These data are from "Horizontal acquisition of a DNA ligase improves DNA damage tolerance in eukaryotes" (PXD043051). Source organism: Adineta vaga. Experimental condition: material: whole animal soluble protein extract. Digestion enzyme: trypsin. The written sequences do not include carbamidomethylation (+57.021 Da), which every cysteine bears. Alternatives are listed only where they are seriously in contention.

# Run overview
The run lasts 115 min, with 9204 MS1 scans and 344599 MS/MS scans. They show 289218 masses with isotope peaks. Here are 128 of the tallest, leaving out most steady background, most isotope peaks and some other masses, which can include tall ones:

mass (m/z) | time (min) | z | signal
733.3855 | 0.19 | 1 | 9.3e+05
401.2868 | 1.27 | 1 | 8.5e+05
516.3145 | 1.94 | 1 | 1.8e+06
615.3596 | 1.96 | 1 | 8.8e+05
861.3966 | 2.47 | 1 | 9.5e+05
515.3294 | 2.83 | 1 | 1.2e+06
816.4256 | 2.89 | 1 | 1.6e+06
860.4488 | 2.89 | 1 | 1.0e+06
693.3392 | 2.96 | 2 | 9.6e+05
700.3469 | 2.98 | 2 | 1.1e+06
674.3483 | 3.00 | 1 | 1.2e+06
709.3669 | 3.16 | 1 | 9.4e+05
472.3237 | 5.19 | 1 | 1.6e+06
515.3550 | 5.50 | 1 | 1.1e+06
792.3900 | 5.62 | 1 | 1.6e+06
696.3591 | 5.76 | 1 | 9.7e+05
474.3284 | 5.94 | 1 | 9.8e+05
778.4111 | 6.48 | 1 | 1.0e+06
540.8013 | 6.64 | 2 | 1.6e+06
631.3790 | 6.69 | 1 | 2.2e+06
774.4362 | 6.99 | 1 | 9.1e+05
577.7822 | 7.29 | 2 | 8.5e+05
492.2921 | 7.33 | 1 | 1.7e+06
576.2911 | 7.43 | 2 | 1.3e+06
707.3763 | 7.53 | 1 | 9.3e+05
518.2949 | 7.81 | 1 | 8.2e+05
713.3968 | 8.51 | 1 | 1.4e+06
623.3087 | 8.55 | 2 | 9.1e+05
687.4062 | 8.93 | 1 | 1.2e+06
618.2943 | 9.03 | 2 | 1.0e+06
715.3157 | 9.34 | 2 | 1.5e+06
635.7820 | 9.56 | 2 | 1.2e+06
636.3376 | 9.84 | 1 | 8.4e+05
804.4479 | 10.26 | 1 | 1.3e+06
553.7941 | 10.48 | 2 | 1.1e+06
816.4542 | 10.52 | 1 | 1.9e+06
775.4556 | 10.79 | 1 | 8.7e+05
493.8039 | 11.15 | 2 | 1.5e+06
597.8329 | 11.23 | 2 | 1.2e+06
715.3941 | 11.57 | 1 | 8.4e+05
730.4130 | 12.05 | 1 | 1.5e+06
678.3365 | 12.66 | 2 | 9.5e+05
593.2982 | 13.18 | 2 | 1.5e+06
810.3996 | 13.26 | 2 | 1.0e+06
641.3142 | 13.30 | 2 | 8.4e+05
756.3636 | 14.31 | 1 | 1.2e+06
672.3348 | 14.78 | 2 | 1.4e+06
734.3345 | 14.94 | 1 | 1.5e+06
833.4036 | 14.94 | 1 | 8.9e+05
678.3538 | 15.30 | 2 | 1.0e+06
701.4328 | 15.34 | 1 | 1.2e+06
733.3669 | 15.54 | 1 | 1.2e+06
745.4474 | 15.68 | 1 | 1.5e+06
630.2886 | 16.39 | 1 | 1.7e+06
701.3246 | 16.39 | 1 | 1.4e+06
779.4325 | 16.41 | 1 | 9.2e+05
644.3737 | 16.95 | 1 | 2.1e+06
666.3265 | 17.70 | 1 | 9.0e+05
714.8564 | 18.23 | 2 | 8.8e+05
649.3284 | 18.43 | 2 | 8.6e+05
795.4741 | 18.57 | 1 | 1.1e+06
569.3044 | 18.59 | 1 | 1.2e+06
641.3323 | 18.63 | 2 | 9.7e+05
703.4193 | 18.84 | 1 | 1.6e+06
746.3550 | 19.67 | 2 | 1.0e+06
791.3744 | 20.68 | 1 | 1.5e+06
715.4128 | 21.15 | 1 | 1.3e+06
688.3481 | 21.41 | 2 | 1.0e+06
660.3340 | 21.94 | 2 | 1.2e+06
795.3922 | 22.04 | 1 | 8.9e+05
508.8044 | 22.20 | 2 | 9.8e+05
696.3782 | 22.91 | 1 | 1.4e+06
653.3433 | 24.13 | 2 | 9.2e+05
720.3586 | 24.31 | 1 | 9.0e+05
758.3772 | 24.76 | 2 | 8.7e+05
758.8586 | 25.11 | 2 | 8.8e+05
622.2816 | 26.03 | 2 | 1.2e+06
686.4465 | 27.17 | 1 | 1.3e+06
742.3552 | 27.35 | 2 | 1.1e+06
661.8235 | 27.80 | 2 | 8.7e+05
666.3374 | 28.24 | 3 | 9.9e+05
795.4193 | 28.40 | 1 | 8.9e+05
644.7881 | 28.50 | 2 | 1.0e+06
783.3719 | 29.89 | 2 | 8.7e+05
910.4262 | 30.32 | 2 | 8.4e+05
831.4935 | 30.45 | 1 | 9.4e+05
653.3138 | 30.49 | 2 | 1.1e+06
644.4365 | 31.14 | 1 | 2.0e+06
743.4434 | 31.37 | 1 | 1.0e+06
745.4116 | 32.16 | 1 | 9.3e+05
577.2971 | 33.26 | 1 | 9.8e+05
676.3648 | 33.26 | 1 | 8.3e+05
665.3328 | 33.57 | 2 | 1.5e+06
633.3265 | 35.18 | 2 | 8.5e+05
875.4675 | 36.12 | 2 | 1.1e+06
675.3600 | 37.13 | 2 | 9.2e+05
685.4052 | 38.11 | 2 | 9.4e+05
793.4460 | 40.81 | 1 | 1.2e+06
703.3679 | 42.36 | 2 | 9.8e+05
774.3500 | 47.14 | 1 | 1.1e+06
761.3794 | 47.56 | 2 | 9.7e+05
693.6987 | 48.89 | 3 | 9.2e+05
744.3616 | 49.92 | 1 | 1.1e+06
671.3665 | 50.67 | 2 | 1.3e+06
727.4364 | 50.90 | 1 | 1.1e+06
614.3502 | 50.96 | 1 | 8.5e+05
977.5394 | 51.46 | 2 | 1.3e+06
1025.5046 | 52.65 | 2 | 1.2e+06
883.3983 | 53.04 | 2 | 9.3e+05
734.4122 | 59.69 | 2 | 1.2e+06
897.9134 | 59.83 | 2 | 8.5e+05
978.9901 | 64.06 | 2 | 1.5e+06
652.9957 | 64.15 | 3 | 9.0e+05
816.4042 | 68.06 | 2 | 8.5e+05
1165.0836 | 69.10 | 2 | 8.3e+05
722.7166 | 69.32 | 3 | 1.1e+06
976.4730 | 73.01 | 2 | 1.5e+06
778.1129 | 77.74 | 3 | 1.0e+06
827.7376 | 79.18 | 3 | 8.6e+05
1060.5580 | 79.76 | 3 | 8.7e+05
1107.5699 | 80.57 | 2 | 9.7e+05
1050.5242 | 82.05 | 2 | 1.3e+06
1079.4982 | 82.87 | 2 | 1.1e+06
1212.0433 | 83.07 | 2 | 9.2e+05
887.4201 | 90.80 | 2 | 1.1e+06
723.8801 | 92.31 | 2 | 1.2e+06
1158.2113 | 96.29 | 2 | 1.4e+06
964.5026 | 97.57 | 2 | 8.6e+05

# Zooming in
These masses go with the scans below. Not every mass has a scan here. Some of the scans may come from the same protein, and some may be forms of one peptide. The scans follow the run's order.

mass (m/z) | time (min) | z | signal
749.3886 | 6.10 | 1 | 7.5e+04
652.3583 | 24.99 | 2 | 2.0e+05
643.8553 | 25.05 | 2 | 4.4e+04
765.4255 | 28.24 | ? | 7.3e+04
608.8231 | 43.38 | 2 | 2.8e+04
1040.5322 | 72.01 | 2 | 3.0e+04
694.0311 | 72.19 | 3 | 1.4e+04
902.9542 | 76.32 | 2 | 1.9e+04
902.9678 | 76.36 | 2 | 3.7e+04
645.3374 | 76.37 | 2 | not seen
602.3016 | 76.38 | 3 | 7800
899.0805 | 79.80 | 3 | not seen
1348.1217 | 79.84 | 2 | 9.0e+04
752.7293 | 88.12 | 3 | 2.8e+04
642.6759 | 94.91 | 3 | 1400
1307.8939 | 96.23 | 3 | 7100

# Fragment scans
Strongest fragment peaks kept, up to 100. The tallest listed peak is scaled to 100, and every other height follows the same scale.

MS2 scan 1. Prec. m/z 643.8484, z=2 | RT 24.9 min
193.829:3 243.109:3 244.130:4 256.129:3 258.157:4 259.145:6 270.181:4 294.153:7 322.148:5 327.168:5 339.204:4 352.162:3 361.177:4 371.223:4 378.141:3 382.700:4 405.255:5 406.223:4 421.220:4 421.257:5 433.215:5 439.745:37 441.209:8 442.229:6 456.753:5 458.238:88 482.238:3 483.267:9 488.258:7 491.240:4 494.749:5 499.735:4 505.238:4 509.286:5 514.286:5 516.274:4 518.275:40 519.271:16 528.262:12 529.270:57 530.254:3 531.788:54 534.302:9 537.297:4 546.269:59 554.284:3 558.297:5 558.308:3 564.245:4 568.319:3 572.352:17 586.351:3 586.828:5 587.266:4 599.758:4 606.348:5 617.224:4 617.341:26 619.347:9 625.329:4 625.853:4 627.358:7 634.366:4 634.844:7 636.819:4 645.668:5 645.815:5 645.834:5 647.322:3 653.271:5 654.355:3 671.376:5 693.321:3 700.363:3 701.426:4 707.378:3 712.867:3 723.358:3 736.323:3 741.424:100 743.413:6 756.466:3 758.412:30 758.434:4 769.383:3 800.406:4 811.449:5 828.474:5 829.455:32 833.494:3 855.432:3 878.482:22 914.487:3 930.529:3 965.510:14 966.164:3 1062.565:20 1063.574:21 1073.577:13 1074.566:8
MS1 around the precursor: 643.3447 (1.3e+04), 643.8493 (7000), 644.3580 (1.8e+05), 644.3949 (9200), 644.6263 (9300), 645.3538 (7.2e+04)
Assignment: (-17.03)-QLPSHVLAPGER
Probability: 99%
Source protein: DNA helicase (QVE165_LOCUS8420, A0A813Y9P7, Adineta steineri)
Fragment matches:
mz,ion
361.177,y3 +GER
458.238,y4 +P
529.270,y5 +A
741.424,y7 +VL
371.223,y7++
878.482,y8 +H
439.745,y8++
965.510,y9 +S
483.267,y9++
1062.565,y10 +P
531.788,y10++
546.269,b5
758.412,b7 +VL
829.455,b8 +A
441.209,y4-NH3
625.329,y6-NH3
528.262,b5-H2O
811.449,b8-H2O
406.223,b8-H2O++
518.275,a5
634.844,parent-H2O++
322.148,PSH internal
339.204,LAPG internal
421.220,PSHV internal
421.257,HVLA internal
534.302,PSHVL internal
1063.574,y10 isotope

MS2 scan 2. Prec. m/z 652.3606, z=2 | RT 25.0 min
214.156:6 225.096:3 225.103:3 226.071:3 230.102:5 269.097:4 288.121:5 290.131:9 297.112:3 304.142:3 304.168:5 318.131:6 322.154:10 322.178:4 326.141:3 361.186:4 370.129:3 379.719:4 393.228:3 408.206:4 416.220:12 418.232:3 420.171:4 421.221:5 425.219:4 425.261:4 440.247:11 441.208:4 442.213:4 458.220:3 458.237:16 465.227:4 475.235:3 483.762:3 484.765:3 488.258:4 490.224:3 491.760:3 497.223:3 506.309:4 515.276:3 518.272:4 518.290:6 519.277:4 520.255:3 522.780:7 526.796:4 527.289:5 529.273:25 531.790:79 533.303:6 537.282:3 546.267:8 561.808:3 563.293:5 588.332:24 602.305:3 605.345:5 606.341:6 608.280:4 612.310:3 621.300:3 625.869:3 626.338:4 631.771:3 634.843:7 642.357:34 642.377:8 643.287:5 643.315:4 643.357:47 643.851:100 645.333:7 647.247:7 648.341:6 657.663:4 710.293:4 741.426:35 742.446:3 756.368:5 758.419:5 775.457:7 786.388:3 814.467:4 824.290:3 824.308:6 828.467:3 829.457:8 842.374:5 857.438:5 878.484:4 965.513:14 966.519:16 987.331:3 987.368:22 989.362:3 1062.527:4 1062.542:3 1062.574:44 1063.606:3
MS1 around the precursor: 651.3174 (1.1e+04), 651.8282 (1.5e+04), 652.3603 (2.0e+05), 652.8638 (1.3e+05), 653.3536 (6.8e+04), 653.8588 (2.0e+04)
Compared with scan 1, the neutral mass is about 17.02 Da heavier. Recurring here: that scan's y3, y4, y5, y7, y8, y9, y10 and y10++. Shifted by that mass: scan 1's b5 to 563.293.
Assignment: QLPSHVLAPGER
Probability: 99%
Source protein: DNA helicase (QVE165_LOCUS8420, A0A813Y9P7, Adineta steineri)
Fragment matches:
mz,ion
361.186,y3 +GER
458.237,y4 +P
529.273,y5 +A
642.357,y6 +L
741.426,y7 +V
878.484,y8 +H
965.513,y9 +S
1062.574,y10 +P
531.790,y10++
588.332,y11++ +L
563.293,b5
775.457,b7 +VL
441.208,y4-NH3
522.780,y10-H2O++
322.178,b3-NH3
546.267,b5-NH3
645.333,b6-NH3
758.419,b7-NH3
379.719,b7-NH3++
828.467,b8-H2O
829.457,b8-NH3
214.156,a2
643.357,parent-H2O++
643.851,parent-NH3++
304.142,PSH-H2O internal
322.154,PSH internal
421.221,PSHV internal
605.345,PSHVLA internal
966.519,y9 isotope

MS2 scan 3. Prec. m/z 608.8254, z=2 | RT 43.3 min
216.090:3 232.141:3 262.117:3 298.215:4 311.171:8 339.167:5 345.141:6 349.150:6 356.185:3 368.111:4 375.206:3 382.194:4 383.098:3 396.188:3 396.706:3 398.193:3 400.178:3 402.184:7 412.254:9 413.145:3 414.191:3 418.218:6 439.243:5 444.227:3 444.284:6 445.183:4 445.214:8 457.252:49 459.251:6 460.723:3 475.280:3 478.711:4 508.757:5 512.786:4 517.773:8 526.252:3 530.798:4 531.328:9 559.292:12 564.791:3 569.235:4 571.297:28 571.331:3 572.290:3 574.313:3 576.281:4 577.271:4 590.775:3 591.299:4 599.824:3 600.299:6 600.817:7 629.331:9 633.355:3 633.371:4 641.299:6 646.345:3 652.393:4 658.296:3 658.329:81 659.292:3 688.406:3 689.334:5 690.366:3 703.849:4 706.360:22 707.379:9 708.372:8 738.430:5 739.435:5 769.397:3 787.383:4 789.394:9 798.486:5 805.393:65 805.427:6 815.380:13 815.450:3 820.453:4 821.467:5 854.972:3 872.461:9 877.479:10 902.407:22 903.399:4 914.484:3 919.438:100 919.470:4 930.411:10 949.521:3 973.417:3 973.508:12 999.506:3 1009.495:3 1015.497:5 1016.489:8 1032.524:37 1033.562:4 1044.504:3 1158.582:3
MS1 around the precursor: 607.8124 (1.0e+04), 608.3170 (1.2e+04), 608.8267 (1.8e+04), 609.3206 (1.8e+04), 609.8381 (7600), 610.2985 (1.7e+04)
Assignment: ALINFSNPQGR
Probability: 99%
Source protein: DNA helicase (QVE165_LOCUS8420, A0A813Y9P7, Adineta steineri)
Fragment matches:
mz,ion
232.141,y2 +GR
457.252,y4 +PQ
571.297,y5 +N
658.329,y6 +S
805.393,y7 +F
919.438,y8 +N
1032.524,y9 +I
298.215,b3 +ALI
412.254,b4 +N
439.243,y4-H2O
641.299,y6-NH3
787.383,y7-H2O
902.407,y8-NH3
1015.497,y9-NH3
564.791,y10-NH3++
629.331,b6-NH3
599.824,parent-H2O++
262.117,NF internal
349.150,NFS internal
375.206,INF internal

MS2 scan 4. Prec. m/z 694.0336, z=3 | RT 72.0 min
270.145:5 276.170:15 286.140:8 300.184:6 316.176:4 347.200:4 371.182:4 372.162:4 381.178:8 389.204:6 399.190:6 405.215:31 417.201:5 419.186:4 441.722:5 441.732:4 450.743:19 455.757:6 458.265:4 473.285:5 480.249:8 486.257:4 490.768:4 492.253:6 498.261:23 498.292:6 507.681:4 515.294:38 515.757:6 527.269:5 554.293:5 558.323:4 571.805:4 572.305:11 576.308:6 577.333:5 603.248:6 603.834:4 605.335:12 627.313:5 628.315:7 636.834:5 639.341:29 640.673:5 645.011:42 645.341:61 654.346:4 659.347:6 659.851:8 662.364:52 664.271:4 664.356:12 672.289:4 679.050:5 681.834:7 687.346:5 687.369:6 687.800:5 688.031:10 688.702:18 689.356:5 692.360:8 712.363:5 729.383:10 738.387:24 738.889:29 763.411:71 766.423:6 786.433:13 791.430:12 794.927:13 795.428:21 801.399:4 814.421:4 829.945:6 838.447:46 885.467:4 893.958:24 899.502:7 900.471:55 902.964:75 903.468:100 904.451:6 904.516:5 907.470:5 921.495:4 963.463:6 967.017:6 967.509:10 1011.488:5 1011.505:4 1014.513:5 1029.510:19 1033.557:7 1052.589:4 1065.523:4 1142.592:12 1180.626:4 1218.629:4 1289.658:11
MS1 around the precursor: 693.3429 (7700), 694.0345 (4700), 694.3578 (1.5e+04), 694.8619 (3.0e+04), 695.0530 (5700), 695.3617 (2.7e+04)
Assignment: FKESLSVFLEHTFGPSVR
Probability: 99%
Source protein: DNA helicase (QVE165_LOCUS8420, A0A813Y9P7, Adineta steineri)
Fragment matches:
mz,ion
458.265,y4
515.294,y5 +G
662.364,y6 +F
763.411,y7 +T
900.471,y8 +H
450.743,y8++
1029.510,y9 +E
1142.592,y10 +L
571.805,y10++
1289.658,y11 +F
645.341,y11++
738.387,y13++ +SV
794.927,y14++ +L
838.447,y15++ +S
902.964,y16++ +E
967.017,y17++ +K
645.011,y17+++
276.170,b2 +FK
405.215,b3 +E
492.253,b4 +S
605.335,b5 +L
692.360,b6 +S
791.430,b7 +V
1180.626,b10 +FLE
659.347,b11++ +H
498.261,y5-NH3
441.732,y8-H2O++
1011.505,y9-H2O
636.834,y11-NH3++
729.383,y13-H2O++
829.945,y15-NH3++
893.958,y16-H2O++
1033.557,b9-H2O
577.333,a5
688.031,parent-H2O+++
417.201,ESLS internal
659.851,b11++ isotope
738.889,y13++ isotope
795.428,y14++ isotope
903.468,y16++ isotope

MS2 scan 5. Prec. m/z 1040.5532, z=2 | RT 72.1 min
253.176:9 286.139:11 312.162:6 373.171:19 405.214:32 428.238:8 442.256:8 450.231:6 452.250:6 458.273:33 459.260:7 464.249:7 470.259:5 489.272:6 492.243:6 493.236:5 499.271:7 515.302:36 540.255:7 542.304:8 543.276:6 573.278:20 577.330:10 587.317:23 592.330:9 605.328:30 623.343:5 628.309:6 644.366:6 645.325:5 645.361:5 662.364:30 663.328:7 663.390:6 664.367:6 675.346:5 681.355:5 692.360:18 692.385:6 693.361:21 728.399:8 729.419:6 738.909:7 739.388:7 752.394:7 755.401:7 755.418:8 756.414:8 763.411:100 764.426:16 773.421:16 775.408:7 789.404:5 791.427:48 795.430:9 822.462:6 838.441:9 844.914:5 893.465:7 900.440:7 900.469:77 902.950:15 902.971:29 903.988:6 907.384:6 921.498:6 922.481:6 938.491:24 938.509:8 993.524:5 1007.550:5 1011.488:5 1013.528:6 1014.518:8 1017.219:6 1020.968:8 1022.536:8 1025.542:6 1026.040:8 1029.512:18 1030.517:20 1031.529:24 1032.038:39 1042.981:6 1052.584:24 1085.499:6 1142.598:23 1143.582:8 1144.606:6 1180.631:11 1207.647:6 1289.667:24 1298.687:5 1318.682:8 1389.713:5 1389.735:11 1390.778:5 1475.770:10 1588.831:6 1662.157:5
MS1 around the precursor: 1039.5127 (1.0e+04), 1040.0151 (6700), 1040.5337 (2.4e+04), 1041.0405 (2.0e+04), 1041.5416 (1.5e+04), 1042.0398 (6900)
The same neutral mass as scan 4, in a different charge state and at about the same time. Recurring here: that scan's y6, y7, y8, y9, y10, y11, y15++ and y16++.
Assignment: FKESLSVFLEHTFGPSVR
Probability: 99%
Source protein: DNA helicase (QVE165_LOCUS8420, A0A813Y9P7, Adineta steineri)
Fragment matches:
mz,ion
458.273,y4
515.302,y5 +G
662.364,y6 +F
763.411,y7 +T
900.469,y8 +H
1029.512,y9 +E
1142.598,y10 +L
1289.667,y11 +F
645.325,y11++
1475.770,y13 +SV
1588.831,y14 +L
838.441,y15++ +S
902.971,y16++ +E
405.214,b3 +FKE
492.243,b4 +S
605.328,b5 +L
692.360,b6 +S
791.427,b7 +V
938.491,b8 +F
1180.631,b10 +LE
1011.488,y9-H2O
587.317,b5-H2O
675.346,b6-NH3
773.421,b7-H2O
464.249,a4
664.367,a6
1031.529,parent-H2O++
1032.038,parent-NH3++
489.272,VFLE internal
1030.517,y9 isotope

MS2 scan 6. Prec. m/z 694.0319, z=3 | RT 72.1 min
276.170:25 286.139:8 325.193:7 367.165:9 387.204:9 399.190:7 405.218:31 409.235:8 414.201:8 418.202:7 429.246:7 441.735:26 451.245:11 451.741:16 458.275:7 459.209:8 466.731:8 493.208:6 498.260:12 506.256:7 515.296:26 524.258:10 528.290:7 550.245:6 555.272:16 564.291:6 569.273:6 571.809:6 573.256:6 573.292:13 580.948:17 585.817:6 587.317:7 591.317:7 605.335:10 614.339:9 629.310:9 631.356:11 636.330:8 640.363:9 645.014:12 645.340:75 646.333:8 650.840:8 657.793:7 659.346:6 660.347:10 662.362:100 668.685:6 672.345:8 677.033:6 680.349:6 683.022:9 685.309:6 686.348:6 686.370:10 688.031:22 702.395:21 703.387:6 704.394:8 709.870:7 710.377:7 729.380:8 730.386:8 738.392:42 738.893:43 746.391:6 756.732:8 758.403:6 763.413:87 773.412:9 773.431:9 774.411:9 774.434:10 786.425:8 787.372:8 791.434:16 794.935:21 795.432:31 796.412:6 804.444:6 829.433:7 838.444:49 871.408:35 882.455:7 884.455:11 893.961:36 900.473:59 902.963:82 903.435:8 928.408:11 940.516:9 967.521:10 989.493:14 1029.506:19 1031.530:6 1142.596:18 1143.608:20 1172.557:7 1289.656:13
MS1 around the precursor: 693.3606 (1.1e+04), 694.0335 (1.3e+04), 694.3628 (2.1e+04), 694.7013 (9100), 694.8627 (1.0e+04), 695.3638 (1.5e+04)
Same precursor as scan 4 and at about the same time. The peaks in common include scan 4's y10++, y11, y11++, y13++, y14++, y15++, y16++ and y17+++.
Assignment: FKESLSVFLEHTFGPSVR
Probability: 99%
Source protein: DNA helicase (QVE165_LOCUS8420, A0A813Y9P7, Adineta steineri)
Fragment matches:
mz,ion
458.275,y4
515.296,y5 +G
662.362,y6 +F
763.413,y7 +T
900.473,y8 +H
1029.506,y9 +E
1142.596,y10 +L
571.809,y10++
1289.656,y11 +F
645.340,y11++
738.392,y13++ +SV
794.935,y14++ +L
838.444,y15++ +S
902.963,y16++ +E
645.014,y17+++ +K
276.170,b2 +FK
405.218,b3 +E
605.335,b5 +SL
791.434,b7 +SV
659.346,b11++
709.870,b12++ +T
498.260,y5-NH3
746.391,y7-NH3
882.455,y8-H2O
441.735,y8-H2O++
506.256,y9-H2O++
636.330,y11-H2O++
686.348,y12-NH3++
729.380,y13-H2O++
786.425,y14-NH3++
829.433,y15-H2O++
893.961,y16-H2O++
387.204,b3-H2O
587.317,b5-H2O
773.412,b7-H2O
774.411,b7-NH3
650.840,b11-NH3++
688.031,parent-H2O+++
710.377,b12++ isotope
738.893,y13++ isotope
795.432,y14++ isotope
1143.608,y10 isotope

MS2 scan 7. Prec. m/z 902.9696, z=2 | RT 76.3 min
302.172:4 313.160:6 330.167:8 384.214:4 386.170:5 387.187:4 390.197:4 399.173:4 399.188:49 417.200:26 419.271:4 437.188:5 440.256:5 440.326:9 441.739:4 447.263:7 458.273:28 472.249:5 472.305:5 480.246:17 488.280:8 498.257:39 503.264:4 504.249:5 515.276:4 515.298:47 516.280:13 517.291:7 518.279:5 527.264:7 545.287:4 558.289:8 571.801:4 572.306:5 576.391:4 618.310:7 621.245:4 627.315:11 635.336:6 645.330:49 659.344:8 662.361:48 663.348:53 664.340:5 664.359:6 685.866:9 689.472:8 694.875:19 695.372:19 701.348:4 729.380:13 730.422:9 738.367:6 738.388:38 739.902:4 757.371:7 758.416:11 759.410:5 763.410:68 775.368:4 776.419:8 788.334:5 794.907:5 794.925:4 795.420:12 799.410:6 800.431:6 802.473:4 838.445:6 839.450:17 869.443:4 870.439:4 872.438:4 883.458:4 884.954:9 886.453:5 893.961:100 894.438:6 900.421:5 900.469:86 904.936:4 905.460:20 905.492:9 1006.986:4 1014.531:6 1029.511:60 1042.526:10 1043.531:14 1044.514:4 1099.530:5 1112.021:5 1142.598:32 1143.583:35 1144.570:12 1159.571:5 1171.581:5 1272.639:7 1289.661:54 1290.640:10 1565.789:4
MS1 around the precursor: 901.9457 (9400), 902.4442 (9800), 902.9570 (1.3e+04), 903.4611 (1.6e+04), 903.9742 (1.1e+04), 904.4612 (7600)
Against scan 6, this peptide measures about 275.15 Da lighter. The peaks in common include that scan's y9, y10, y10++, y11, y11++, y13++, y14++ and y15++.
Assignment: ESLSVFLEHTFGPSVR
Probability: 99%
Source protein: DNA helicase (QVE165_LOCUS8420, A0A813Y9P7, Adineta steineri)
Fragment matches:
mz,ion
458.273,y4
515.298,y5 +G
662.361,y6 +F
763.410,y7 +T
900.469,y8 +H
1029.511,y9 +E
1142.598,y10 +L
571.801,y10++
1289.661,y11 +F
645.330,y11++
694.875,y12++ +V
738.388,y13++ +S
794.925,y14++ +L
838.445,y15++ +S
330.167,b3 +ESL
417.200,b4 +S
776.419,b7 +VFL
905.460,b8 +E
1042.526,b9 +H
1143.583,b10 +T
1290.640,b11 +F
440.256,y4-H2O
441.739,y8-H2O++
685.866,y12-H2O++
729.380,y13-H2O++
399.188,b4-H2O
498.257,b5-H2O
758.416,b7-H2O
1272.639,b11-H2O
757.371,b14-H2O++
302.172,a3
1014.531,a9
893.961,parent-H2O++
447.263,LSVF internal
527.264,FLEH internal
572.306,y10++ isotope
695.372,y12++ isotope

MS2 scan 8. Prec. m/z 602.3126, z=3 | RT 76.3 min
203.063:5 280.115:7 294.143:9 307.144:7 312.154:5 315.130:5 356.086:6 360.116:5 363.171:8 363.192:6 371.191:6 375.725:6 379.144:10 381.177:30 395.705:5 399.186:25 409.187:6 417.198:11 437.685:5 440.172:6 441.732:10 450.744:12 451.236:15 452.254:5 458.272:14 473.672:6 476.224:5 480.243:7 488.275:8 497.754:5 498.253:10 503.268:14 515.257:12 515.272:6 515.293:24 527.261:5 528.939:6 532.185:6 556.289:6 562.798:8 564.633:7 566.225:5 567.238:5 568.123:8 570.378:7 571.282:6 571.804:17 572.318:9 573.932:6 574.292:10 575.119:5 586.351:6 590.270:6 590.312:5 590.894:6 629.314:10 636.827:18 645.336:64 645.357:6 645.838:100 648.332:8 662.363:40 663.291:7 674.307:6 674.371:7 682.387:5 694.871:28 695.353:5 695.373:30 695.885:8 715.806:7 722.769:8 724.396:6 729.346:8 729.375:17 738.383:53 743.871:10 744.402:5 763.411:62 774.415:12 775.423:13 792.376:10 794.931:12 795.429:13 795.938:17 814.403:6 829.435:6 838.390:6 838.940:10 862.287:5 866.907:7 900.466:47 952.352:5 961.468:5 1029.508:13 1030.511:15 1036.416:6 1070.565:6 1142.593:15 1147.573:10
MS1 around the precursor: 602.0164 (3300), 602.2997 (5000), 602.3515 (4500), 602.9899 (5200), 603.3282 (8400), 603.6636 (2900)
Same neutral mass as scan 7, in a different charge state and at about the same time. Recurring here: that scan's y8, y9, y10, y10++, y11++, y12++, y13++ and y14++.
Assignment: ESLSVFLEHTFGPSVR
Probability: 99%
Source protein: DNA helicase (QVE165_LOCUS8420, A0A813Y9P7, Adineta steineri)
Fragment matches:
mz,ion
458.272,y4
515.293,y5 +G
662.363,y6 +F
763.411,y7 +T
900.466,y8 +H
450.744,y8++
1029.508,y9 +E
515.257,y9++
1142.593,y10 +L
571.804,y10++
645.336,y11++ +F
694.871,y12++ +V
738.383,y13++ +S
794.931,y14++ +L
417.198,b4
441.732,y8-H2O++
562.798,y10-H2O++
729.375,y13-H2O++
829.435,y15-H2O++
312.154,b3-H2O
399.186,b4-H2O
498.253,b5-H2O
527.261,FLEH internal
645.838,y11++ isotope
695.373,y12++ isotope
795.429,y14++ isotope
1030.511,y9 isotope

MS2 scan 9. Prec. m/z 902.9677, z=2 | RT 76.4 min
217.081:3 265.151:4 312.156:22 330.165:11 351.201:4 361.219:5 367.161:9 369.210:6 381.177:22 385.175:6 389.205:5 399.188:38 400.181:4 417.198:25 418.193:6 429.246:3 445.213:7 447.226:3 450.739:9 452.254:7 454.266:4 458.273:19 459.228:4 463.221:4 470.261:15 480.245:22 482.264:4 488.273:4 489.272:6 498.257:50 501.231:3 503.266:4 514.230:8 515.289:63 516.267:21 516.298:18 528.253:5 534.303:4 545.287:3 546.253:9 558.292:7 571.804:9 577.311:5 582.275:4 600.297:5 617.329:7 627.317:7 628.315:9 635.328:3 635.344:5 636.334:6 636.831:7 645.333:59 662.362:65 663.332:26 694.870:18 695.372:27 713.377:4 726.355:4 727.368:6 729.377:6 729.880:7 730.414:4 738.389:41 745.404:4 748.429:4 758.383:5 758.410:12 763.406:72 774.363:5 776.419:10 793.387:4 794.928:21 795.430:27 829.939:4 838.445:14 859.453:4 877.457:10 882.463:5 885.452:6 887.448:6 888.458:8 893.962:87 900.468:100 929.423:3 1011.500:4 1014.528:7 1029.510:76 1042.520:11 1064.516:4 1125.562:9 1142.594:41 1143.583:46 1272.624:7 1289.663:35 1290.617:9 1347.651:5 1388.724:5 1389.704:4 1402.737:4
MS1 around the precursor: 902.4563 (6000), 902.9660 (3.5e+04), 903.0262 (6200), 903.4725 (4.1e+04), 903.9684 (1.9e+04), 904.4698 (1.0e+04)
Same precursor as scan 7 and at about the same time. Shared peaks include scan 7's y10, y10++, y11, y11++, y12++, y13++, y14++ and y15++.
Assignment: ESLSVFLEHTFGPSVR
Probability: 99%
Source protein: DNA helicase (QVE165_LOCUS8420, A0A813Y9P7, Adineta steineri)
Fragment matches:
mz,ion
361.219,y3 +SVR
458.273,y4 +P
515.289,y5 +G
662.362,y6 +F
763.406,y7 +T
900.468,y8 +H
450.739,y8++
1029.510,y9 +E
1142.594,y10 +L
571.804,y10++
1289.663,y11 +F
645.333,y11++
1388.724,y12 +V
694.870,y12++
738.389,y13++ +S
794.928,y14++ +L
838.445,y15++ +S
217.081,b2 +ES
330.165,b3 +L
417.198,b4 +S
516.267,b5 +V
663.332,b6 +F
776.419,b7 +L
1042.520,b9 +EH
1347.651,b12 +TFG
745.404,y7-H2O
882.463,y8-H2O
1011.500,y9-H2O
636.334,y11-H2O++
729.377,y13-H2O++
729.880,y13-NH3++
829.939,y15-NH3++
312.156,b3-H2O
399.188,b4-H2O
498.257,b5-H2O
758.410,b7-H2O
887.448,b8-H2O
1125.562,b10-H2O
1272.624,b11-H2O
389.205,a4
488.273,a5
635.344,a6
748.429,a7
1014.528,a9
893.962,parent-H2O++
489.272,VFLE internal
636.831,y11-H2O++ isotope
695.372,y12++ isotope
795.430,y14++ isotope

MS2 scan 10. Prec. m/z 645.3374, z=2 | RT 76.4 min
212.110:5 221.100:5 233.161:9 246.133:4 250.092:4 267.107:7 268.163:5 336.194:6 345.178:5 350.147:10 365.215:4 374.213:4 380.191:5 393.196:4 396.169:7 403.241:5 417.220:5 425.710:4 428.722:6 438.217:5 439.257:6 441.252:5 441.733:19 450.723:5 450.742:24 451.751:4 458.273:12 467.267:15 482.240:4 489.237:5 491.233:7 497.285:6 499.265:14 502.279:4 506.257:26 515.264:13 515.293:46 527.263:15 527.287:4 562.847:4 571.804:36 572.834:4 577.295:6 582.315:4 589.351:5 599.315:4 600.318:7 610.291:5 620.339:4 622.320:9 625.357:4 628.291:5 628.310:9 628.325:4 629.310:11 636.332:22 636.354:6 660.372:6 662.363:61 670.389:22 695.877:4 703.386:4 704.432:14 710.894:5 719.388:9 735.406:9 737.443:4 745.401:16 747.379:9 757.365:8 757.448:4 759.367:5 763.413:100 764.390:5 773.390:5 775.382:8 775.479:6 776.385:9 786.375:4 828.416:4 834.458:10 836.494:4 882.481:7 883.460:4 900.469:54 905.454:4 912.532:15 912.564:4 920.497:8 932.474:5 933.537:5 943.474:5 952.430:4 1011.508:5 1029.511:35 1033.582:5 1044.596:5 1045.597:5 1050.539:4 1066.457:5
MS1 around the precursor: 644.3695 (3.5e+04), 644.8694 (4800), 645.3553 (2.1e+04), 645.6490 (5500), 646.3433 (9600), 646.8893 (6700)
Compared with scan 8, this peptide measures about 515.26 Da lighter. Shared peaks include scan 8's y5, y6, y7, y8, y8++, y9, y9++ and y10++.
Assignment: FLEHTFGPSVR
Probability: 99%
Source protein: DNA helicase (QVE165_LOCUS8420, A0A813Y9P7, Adineta steineri)
Fragment matches:
mz,ion
458.273,y4
515.293,y5 +G
662.363,y6 +F
763.413,y7 +T
900.469,y8 +H
450.742,y8++
1029.511,y9 +E
515.264,y9++
571.804,y10++ +L
527.263,b4
628.310,b5 +T
775.382,b6 +F
441.252,y4-NH3
497.285,y5-H2O
745.401,y7-H2O
441.733,y8-H2O++
1011.508,y9-H2O
506.257,y9-H2O++
610.291,b5-H2O
757.365,b6-H2O
233.161,a2
499.265,a4
600.318,a5
636.332,parent-H2O++
267.107,EH internal
380.191,LEH internal

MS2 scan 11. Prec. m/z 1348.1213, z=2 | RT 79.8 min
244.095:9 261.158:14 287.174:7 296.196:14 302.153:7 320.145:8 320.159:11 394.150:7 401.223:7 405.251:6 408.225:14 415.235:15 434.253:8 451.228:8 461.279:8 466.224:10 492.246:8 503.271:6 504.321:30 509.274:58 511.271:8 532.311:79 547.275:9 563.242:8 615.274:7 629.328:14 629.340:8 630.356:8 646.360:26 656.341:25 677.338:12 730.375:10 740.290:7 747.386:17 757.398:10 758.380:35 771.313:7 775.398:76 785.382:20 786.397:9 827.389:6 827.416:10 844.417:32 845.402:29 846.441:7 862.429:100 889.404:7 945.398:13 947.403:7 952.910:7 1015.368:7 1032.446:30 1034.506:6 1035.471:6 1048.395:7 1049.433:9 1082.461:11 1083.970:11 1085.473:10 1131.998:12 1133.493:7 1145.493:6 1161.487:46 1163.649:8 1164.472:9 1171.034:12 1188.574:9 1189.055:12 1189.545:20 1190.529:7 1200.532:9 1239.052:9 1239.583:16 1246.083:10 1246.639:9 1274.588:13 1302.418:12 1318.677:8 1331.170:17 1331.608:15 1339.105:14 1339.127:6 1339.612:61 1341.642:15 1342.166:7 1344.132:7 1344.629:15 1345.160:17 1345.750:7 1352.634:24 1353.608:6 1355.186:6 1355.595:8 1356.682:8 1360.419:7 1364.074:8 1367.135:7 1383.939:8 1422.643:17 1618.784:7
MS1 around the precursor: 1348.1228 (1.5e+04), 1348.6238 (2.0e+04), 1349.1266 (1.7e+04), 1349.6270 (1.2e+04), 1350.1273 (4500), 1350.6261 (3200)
Assignment: FATLVNESPNNSFIESCEFTFNK
Probability: 99%
Source protein: DNA helicase (QVE165_LOCUS8420, A0A813Y9P7, Adineta steineri)
Fragment matches:
mz,ion
261.158,y2 +NK
408.225,y3 +F
509.274,y4 +T
656.341,y5 +F
785.382,y6 +E
945.398,y7 +C
1032.446,y8 +S
1161.487,y9 +E
1082.461,y18++
1131.998,y19++ +V
1239.052,y21++ +TL
320.159,b3 +FAT
532.311,b5 +LV
646.360,b6 +N
775.398,b7 +E
862.429,b8 +S
1274.588,b12
492.246,y4-NH3
302.153,b3-H2O
415.235,b4-H2O
629.328,b6-NH3
757.398,b7-H2O
758.380,b7-NH3
844.417,b8-H2O
845.402,b8-NH3
504.321,a5
1339.105,parent-H2O++
1339.612,parent-NH3++

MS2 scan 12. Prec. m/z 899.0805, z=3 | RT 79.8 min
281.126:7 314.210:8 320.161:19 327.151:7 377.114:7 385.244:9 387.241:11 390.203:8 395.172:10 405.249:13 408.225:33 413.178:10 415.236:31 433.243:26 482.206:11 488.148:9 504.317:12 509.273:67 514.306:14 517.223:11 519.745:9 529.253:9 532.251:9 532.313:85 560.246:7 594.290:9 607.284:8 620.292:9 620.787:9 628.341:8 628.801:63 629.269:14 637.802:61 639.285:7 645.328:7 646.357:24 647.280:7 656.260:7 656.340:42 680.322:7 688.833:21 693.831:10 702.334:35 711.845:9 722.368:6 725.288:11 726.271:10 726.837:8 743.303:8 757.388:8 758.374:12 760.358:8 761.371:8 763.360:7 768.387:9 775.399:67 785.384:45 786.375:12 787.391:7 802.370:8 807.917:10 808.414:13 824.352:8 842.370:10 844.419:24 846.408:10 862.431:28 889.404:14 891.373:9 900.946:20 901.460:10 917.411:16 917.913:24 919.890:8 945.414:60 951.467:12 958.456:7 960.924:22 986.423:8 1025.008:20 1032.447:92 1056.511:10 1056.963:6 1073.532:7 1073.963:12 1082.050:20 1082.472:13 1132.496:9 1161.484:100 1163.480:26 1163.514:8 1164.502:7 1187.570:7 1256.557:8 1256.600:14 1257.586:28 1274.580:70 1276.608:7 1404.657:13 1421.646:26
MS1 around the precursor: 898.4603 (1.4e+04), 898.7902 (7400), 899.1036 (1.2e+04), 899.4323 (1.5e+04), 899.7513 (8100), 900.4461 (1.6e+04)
Same neutral mass as scan 11, in a different charge state and at about the same time. Recurring here: that scan's y3, y4, y5, y6, y7, y8, y9 and y18++.
Assignment: FATLVNESPNNSFIESCEFTFNK
Probability: 99%
Source protein: DNA helicase (QVE165_LOCUS8420, A0A813Y9P7, Adineta steineri)
Fragment matches:
mz,ion
408.225,y3 +FNK
509.273,y4 +T
656.340,y5 +F
785.384,y6 +E
945.414,y7 +C
1032.447,y8 +S
1161.484,y9 +E
917.411,y15++
960.924,y16++ +S
1082.472,y18++ +NE
320.161,b3 +FAT
433.243,b4 +L
532.313,b5 +V
646.357,b6 +N
775.399,b7 +E
862.431,b8 +S
1073.532,b10 +PN
1187.570,b11 +N
1256.557,y10-H2O
1073.963,y18-NH3++
415.236,b4-H2O
514.306,b5-H2O
628.341,b6-H2O
757.388,b7-H2O
758.374,b7-NH3
844.419,b8-H2O
1256.600,b12-H2O
1257.586,b12-NH3
1404.657,b13-NH3
405.249,a4
504.317,a5
314.210,TLV internal
377.114,ESC internal
385.244,ATLV internal
390.203,FIE internal
413.178,SPNN internal
560.246,PNNSF internal
917.913,y15++ isotope

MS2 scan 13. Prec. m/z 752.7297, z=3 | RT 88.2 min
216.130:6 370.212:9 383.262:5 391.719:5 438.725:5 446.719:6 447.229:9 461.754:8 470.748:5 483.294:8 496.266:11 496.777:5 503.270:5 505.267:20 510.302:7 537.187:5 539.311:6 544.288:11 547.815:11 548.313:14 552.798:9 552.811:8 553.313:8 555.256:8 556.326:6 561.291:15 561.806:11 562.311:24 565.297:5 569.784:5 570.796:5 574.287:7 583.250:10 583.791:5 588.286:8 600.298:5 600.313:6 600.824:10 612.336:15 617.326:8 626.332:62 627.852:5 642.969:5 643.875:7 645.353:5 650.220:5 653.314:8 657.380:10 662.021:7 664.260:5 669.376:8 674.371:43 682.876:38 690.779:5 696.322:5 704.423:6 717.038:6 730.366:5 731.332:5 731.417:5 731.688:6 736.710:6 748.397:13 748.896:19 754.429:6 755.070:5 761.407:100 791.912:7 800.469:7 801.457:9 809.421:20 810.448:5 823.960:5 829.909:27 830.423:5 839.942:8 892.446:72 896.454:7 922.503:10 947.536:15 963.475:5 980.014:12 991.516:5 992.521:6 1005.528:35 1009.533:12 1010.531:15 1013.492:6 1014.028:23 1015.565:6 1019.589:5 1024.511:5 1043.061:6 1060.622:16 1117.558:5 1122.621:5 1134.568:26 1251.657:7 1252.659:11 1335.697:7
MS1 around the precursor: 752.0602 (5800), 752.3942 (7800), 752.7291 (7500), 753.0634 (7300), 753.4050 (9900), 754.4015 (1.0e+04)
Assignment: DSKDHLIISIELMSIDDIAK
Probability: 99%
Source protein: DNA helicase (QVE165_LOCUS8420, A0A813Y9P7, Adineta steineri)
Fragment matches:
mz,ion
561.291,y5
674.371,y6 +I
761.407,y7 +S
892.446,y8 +M
446.719,y8++
1005.528,y9 +L
503.270,y9++
1134.568,y10 +E
583.250,b5
696.322,b6 +L
809.421,b7 +I
922.503,b8 +I
461.754,b8++
1009.533,b9 +S
505.267,b9++
1122.621,b10 +I
561.806,b10++
1251.657,b11 +E
626.332,b11++
682.876,b12++ +L
748.397,b13++ +M
791.912,b14++ +S
963.475,b17++ +IDD
1117.558,y10-NH3
991.516,b9-H2O
992.521,b9-NH3
496.266,b9-H2O++
552.811,b10-H2O++
617.326,b11-H2O++
839.942,b15-NH3++
555.256,a5
553.313,b10-H2O++ isotope
748.896,b13++ isotope
1010.531,b9 isotope

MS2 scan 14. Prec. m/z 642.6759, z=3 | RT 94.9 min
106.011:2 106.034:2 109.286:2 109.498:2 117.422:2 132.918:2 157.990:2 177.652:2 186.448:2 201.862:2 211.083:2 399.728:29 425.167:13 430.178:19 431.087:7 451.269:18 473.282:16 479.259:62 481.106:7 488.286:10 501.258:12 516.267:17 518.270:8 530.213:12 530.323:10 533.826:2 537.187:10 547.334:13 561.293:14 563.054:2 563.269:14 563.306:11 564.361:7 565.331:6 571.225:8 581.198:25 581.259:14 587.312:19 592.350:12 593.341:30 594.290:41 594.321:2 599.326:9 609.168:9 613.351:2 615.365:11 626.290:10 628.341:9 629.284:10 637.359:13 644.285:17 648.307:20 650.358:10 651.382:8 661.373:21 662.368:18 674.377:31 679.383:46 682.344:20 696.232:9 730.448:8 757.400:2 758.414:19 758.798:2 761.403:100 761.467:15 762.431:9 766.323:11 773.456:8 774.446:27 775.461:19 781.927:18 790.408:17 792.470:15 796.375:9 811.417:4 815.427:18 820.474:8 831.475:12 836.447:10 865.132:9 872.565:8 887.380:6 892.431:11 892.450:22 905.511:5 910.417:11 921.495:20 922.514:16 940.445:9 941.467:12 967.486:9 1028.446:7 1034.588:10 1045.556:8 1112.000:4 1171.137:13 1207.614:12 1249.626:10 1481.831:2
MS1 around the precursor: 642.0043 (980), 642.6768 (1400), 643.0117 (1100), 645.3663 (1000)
Relative to scan 13, the neutral mass is about 330.16 Da lighter. Shared peaks include that scan's y5, y6, y7 and y8. Moved by the same mass: scan 13's b7 to 479.259 (b4 here), b8 to 592.350 (b5 here), b9 to 679.383 (b6 here), b10 to 792.470 (b7 here), b11 to 921.495 (b8 here).
Assignment: DHLIISIELMSIDDIAK
Probability: 90%
Source protein: DNA helicase (QVE165_LOCUS8420, A0A813Y9P7, Adineta steineri)
Fragment matches:
mz,ion
561.293,y5
674.377,y6 +I
761.403,y7 +S
892.450,y8 +M
479.259,b4
592.350,b5 +I
679.383,b6 +S
792.470,b7 +I
921.495,b8 +E
1034.588,b9 +L
661.373,b6-H2O
774.446,b7-H2O
451.269,a4
651.382,a6

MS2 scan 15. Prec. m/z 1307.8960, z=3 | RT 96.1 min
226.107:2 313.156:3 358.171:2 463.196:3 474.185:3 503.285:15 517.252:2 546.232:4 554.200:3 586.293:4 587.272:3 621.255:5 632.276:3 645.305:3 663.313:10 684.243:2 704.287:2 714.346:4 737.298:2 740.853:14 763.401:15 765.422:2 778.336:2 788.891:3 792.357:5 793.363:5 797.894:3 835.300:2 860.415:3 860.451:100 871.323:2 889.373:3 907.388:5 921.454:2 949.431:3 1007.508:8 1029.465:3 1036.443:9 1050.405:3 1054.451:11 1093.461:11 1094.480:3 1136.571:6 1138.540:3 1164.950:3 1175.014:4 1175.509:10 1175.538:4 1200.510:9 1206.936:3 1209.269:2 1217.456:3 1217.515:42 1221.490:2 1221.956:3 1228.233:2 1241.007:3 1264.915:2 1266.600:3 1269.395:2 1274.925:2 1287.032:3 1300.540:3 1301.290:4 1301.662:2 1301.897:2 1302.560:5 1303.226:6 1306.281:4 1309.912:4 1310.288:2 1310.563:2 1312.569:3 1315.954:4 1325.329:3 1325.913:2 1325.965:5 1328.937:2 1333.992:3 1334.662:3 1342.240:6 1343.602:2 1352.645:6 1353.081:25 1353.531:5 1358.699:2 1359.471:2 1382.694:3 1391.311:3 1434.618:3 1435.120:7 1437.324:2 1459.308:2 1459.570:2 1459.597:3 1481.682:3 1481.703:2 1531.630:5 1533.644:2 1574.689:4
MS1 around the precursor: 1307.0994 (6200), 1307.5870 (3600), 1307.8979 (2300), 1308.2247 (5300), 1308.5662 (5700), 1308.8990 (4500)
Assignment: FEWTVEDFYPQMYECGDMIQSEEFPPYDLQK
Probability: 99%
Source protein: DNA helicase (QVE165_LOCUS8420, A0A813Y9P7, Adineta steineri)
Fragment matches:
mz,ion
503.285,y4
763.401,y6 +PY
860.451,y7 +P
1007.508,y8 +F
1136.571,y9 +E
1352.645,y11 +SE
740.853,y12++ +Q
1093.461,y18++
1175.014,y19++ +Y
1353.081,y22++ +PQM
1434.618,y23++ +Y
463.196,b3 +FEW
663.313,b5 +TV
792.357,b6 +E
907.388,b7 +D
1054.451,b8 +F
1217.515,b9 +Y
788.891,y13-NH3++
546.232,b4-H2O
645.305,b5-H2O
889.373,b7-H2O
1036.443,b8-H2O
1301.897,parent-H2O+++
474.185,QSEE internal
714.346,PPYDLQ internal
1175.509,y19++ isotope
1435.120,y23++ isotope

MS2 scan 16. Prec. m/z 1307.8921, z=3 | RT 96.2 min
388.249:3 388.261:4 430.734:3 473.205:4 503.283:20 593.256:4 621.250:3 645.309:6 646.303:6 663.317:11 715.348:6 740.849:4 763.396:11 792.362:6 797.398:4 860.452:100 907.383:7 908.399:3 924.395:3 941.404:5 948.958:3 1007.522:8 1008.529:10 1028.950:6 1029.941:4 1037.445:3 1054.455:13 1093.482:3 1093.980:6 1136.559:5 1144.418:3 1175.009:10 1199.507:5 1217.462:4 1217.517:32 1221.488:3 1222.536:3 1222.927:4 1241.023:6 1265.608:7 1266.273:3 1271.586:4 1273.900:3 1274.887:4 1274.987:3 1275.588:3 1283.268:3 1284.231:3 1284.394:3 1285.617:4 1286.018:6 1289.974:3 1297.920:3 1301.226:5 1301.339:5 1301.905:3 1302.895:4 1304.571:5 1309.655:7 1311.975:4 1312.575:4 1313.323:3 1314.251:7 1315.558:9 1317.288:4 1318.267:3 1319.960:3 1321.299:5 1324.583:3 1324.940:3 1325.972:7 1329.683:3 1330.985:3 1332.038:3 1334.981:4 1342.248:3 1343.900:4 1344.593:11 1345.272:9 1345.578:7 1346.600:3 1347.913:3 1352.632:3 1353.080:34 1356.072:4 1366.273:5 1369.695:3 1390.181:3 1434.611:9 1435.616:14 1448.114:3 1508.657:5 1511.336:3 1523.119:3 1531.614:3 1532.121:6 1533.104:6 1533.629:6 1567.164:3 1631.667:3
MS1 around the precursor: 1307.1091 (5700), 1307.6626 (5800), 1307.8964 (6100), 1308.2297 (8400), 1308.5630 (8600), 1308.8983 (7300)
The same precursor as scan 15 and at about the same time. The peaks in common include that scan's y8, y9, y11, y12++, y18++, y19++, y22++ and y23++.
Assignment: FEWTVEDFYPQMYECGDMIQSEEFPPYDLQK
Probability: 99%
Source protein: DNA helicase (QVE165_LOCUS8420, A0A813Y9P7, Adineta steineri)
Fragment matches:
mz,ion
388.261,y3 +LQK
503.283,y4 +D
763.396,y6 +PY
860.452,y7 +P
430.734,y7++
1007.522,y8 +F
1136.559,y9 +E
1265.608,y10 +E
1352.632,y11 +S
740.849,y12++ +Q
797.398,y13++ +I
1028.950,y17++
1093.482,y18++ +E
1175.009,y19++ +Y
1304.571,y21++ +QM
1353.080,y22++ +P
1434.611,y23++ +Y
663.317,b5
792.362,b6 +E
907.383,b7 +D
1054.455,b8 +F
1217.517,b9 +Y
1344.593,y22-NH3++
645.309,b5-H2O
1199.507,b9-H2O
1301.905,parent-H2O+++
473.205,PPYD internal
1093.980,y18++ isotope

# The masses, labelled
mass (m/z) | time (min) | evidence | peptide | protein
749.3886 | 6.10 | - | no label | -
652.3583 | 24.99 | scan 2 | QLPSHVLAPGER | DNA helicase (A0A813Y9P7)
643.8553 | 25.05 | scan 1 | (-17.03)-QLPSHVLAPGER | DNA helicase (A0A813Y9P7)
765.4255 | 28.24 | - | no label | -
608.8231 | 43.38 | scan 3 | ALINFSNPQGR | DNA helicase (A0A813Y9P7)
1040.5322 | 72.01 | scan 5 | FKESLSVFLEHTFGPSVR | DNA helicase (A0A813Y9P7)
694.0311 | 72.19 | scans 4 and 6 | FKESLSVFLEHTFGPSVR | DNA helicase (A0A813Y9P7)
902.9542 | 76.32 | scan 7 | ESLSVFLEHTFGPSVR | DNA helicase (A0A813Y9P7)
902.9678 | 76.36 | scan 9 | ESLSVFLEHTFGPSVR | DNA helicase (A0A813Y9P7)
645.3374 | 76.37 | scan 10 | FLEHTFGPSVR | DNA helicase (A0A813Y9P7)
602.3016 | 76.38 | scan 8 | ESLSVFLEHTFGPSVR | DNA helicase (A0A813Y9P7)
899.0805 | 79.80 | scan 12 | FATLVNESPNNSFIESCEFTFNK | DNA helicase (A0A813Y9P7)
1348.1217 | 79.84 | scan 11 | FATLVNESPNNSFIESCEFTFNK | DNA helicase (A0A813Y9P7)
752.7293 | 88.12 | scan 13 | DSKDHLIISIELMSIDDIAK | DNA helicase (A0A813Y9P7)
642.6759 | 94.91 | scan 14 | DHLIISIELMSIDDIAK | DNA helicase (A0A813Y9P7)
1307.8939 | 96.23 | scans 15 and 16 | FEWTVEDFYPQMYECGDMIQSEEFPPYDLQK | DNA helicase (A0A813Y9P7)

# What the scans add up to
- Scans 1, 2, 3, 4, 5, 6, 7, 8, 9, 10, 11, 12, 13, 14, 15 and 16: 9 peptides of DNA helicase (QVE165_LOCUS8420, A0A813Y9P7, Adineta steineri). These scans cover residues 117-147, 238-248, 282-301, 334-356, 417-434 and 453-464 of its 1343 residues.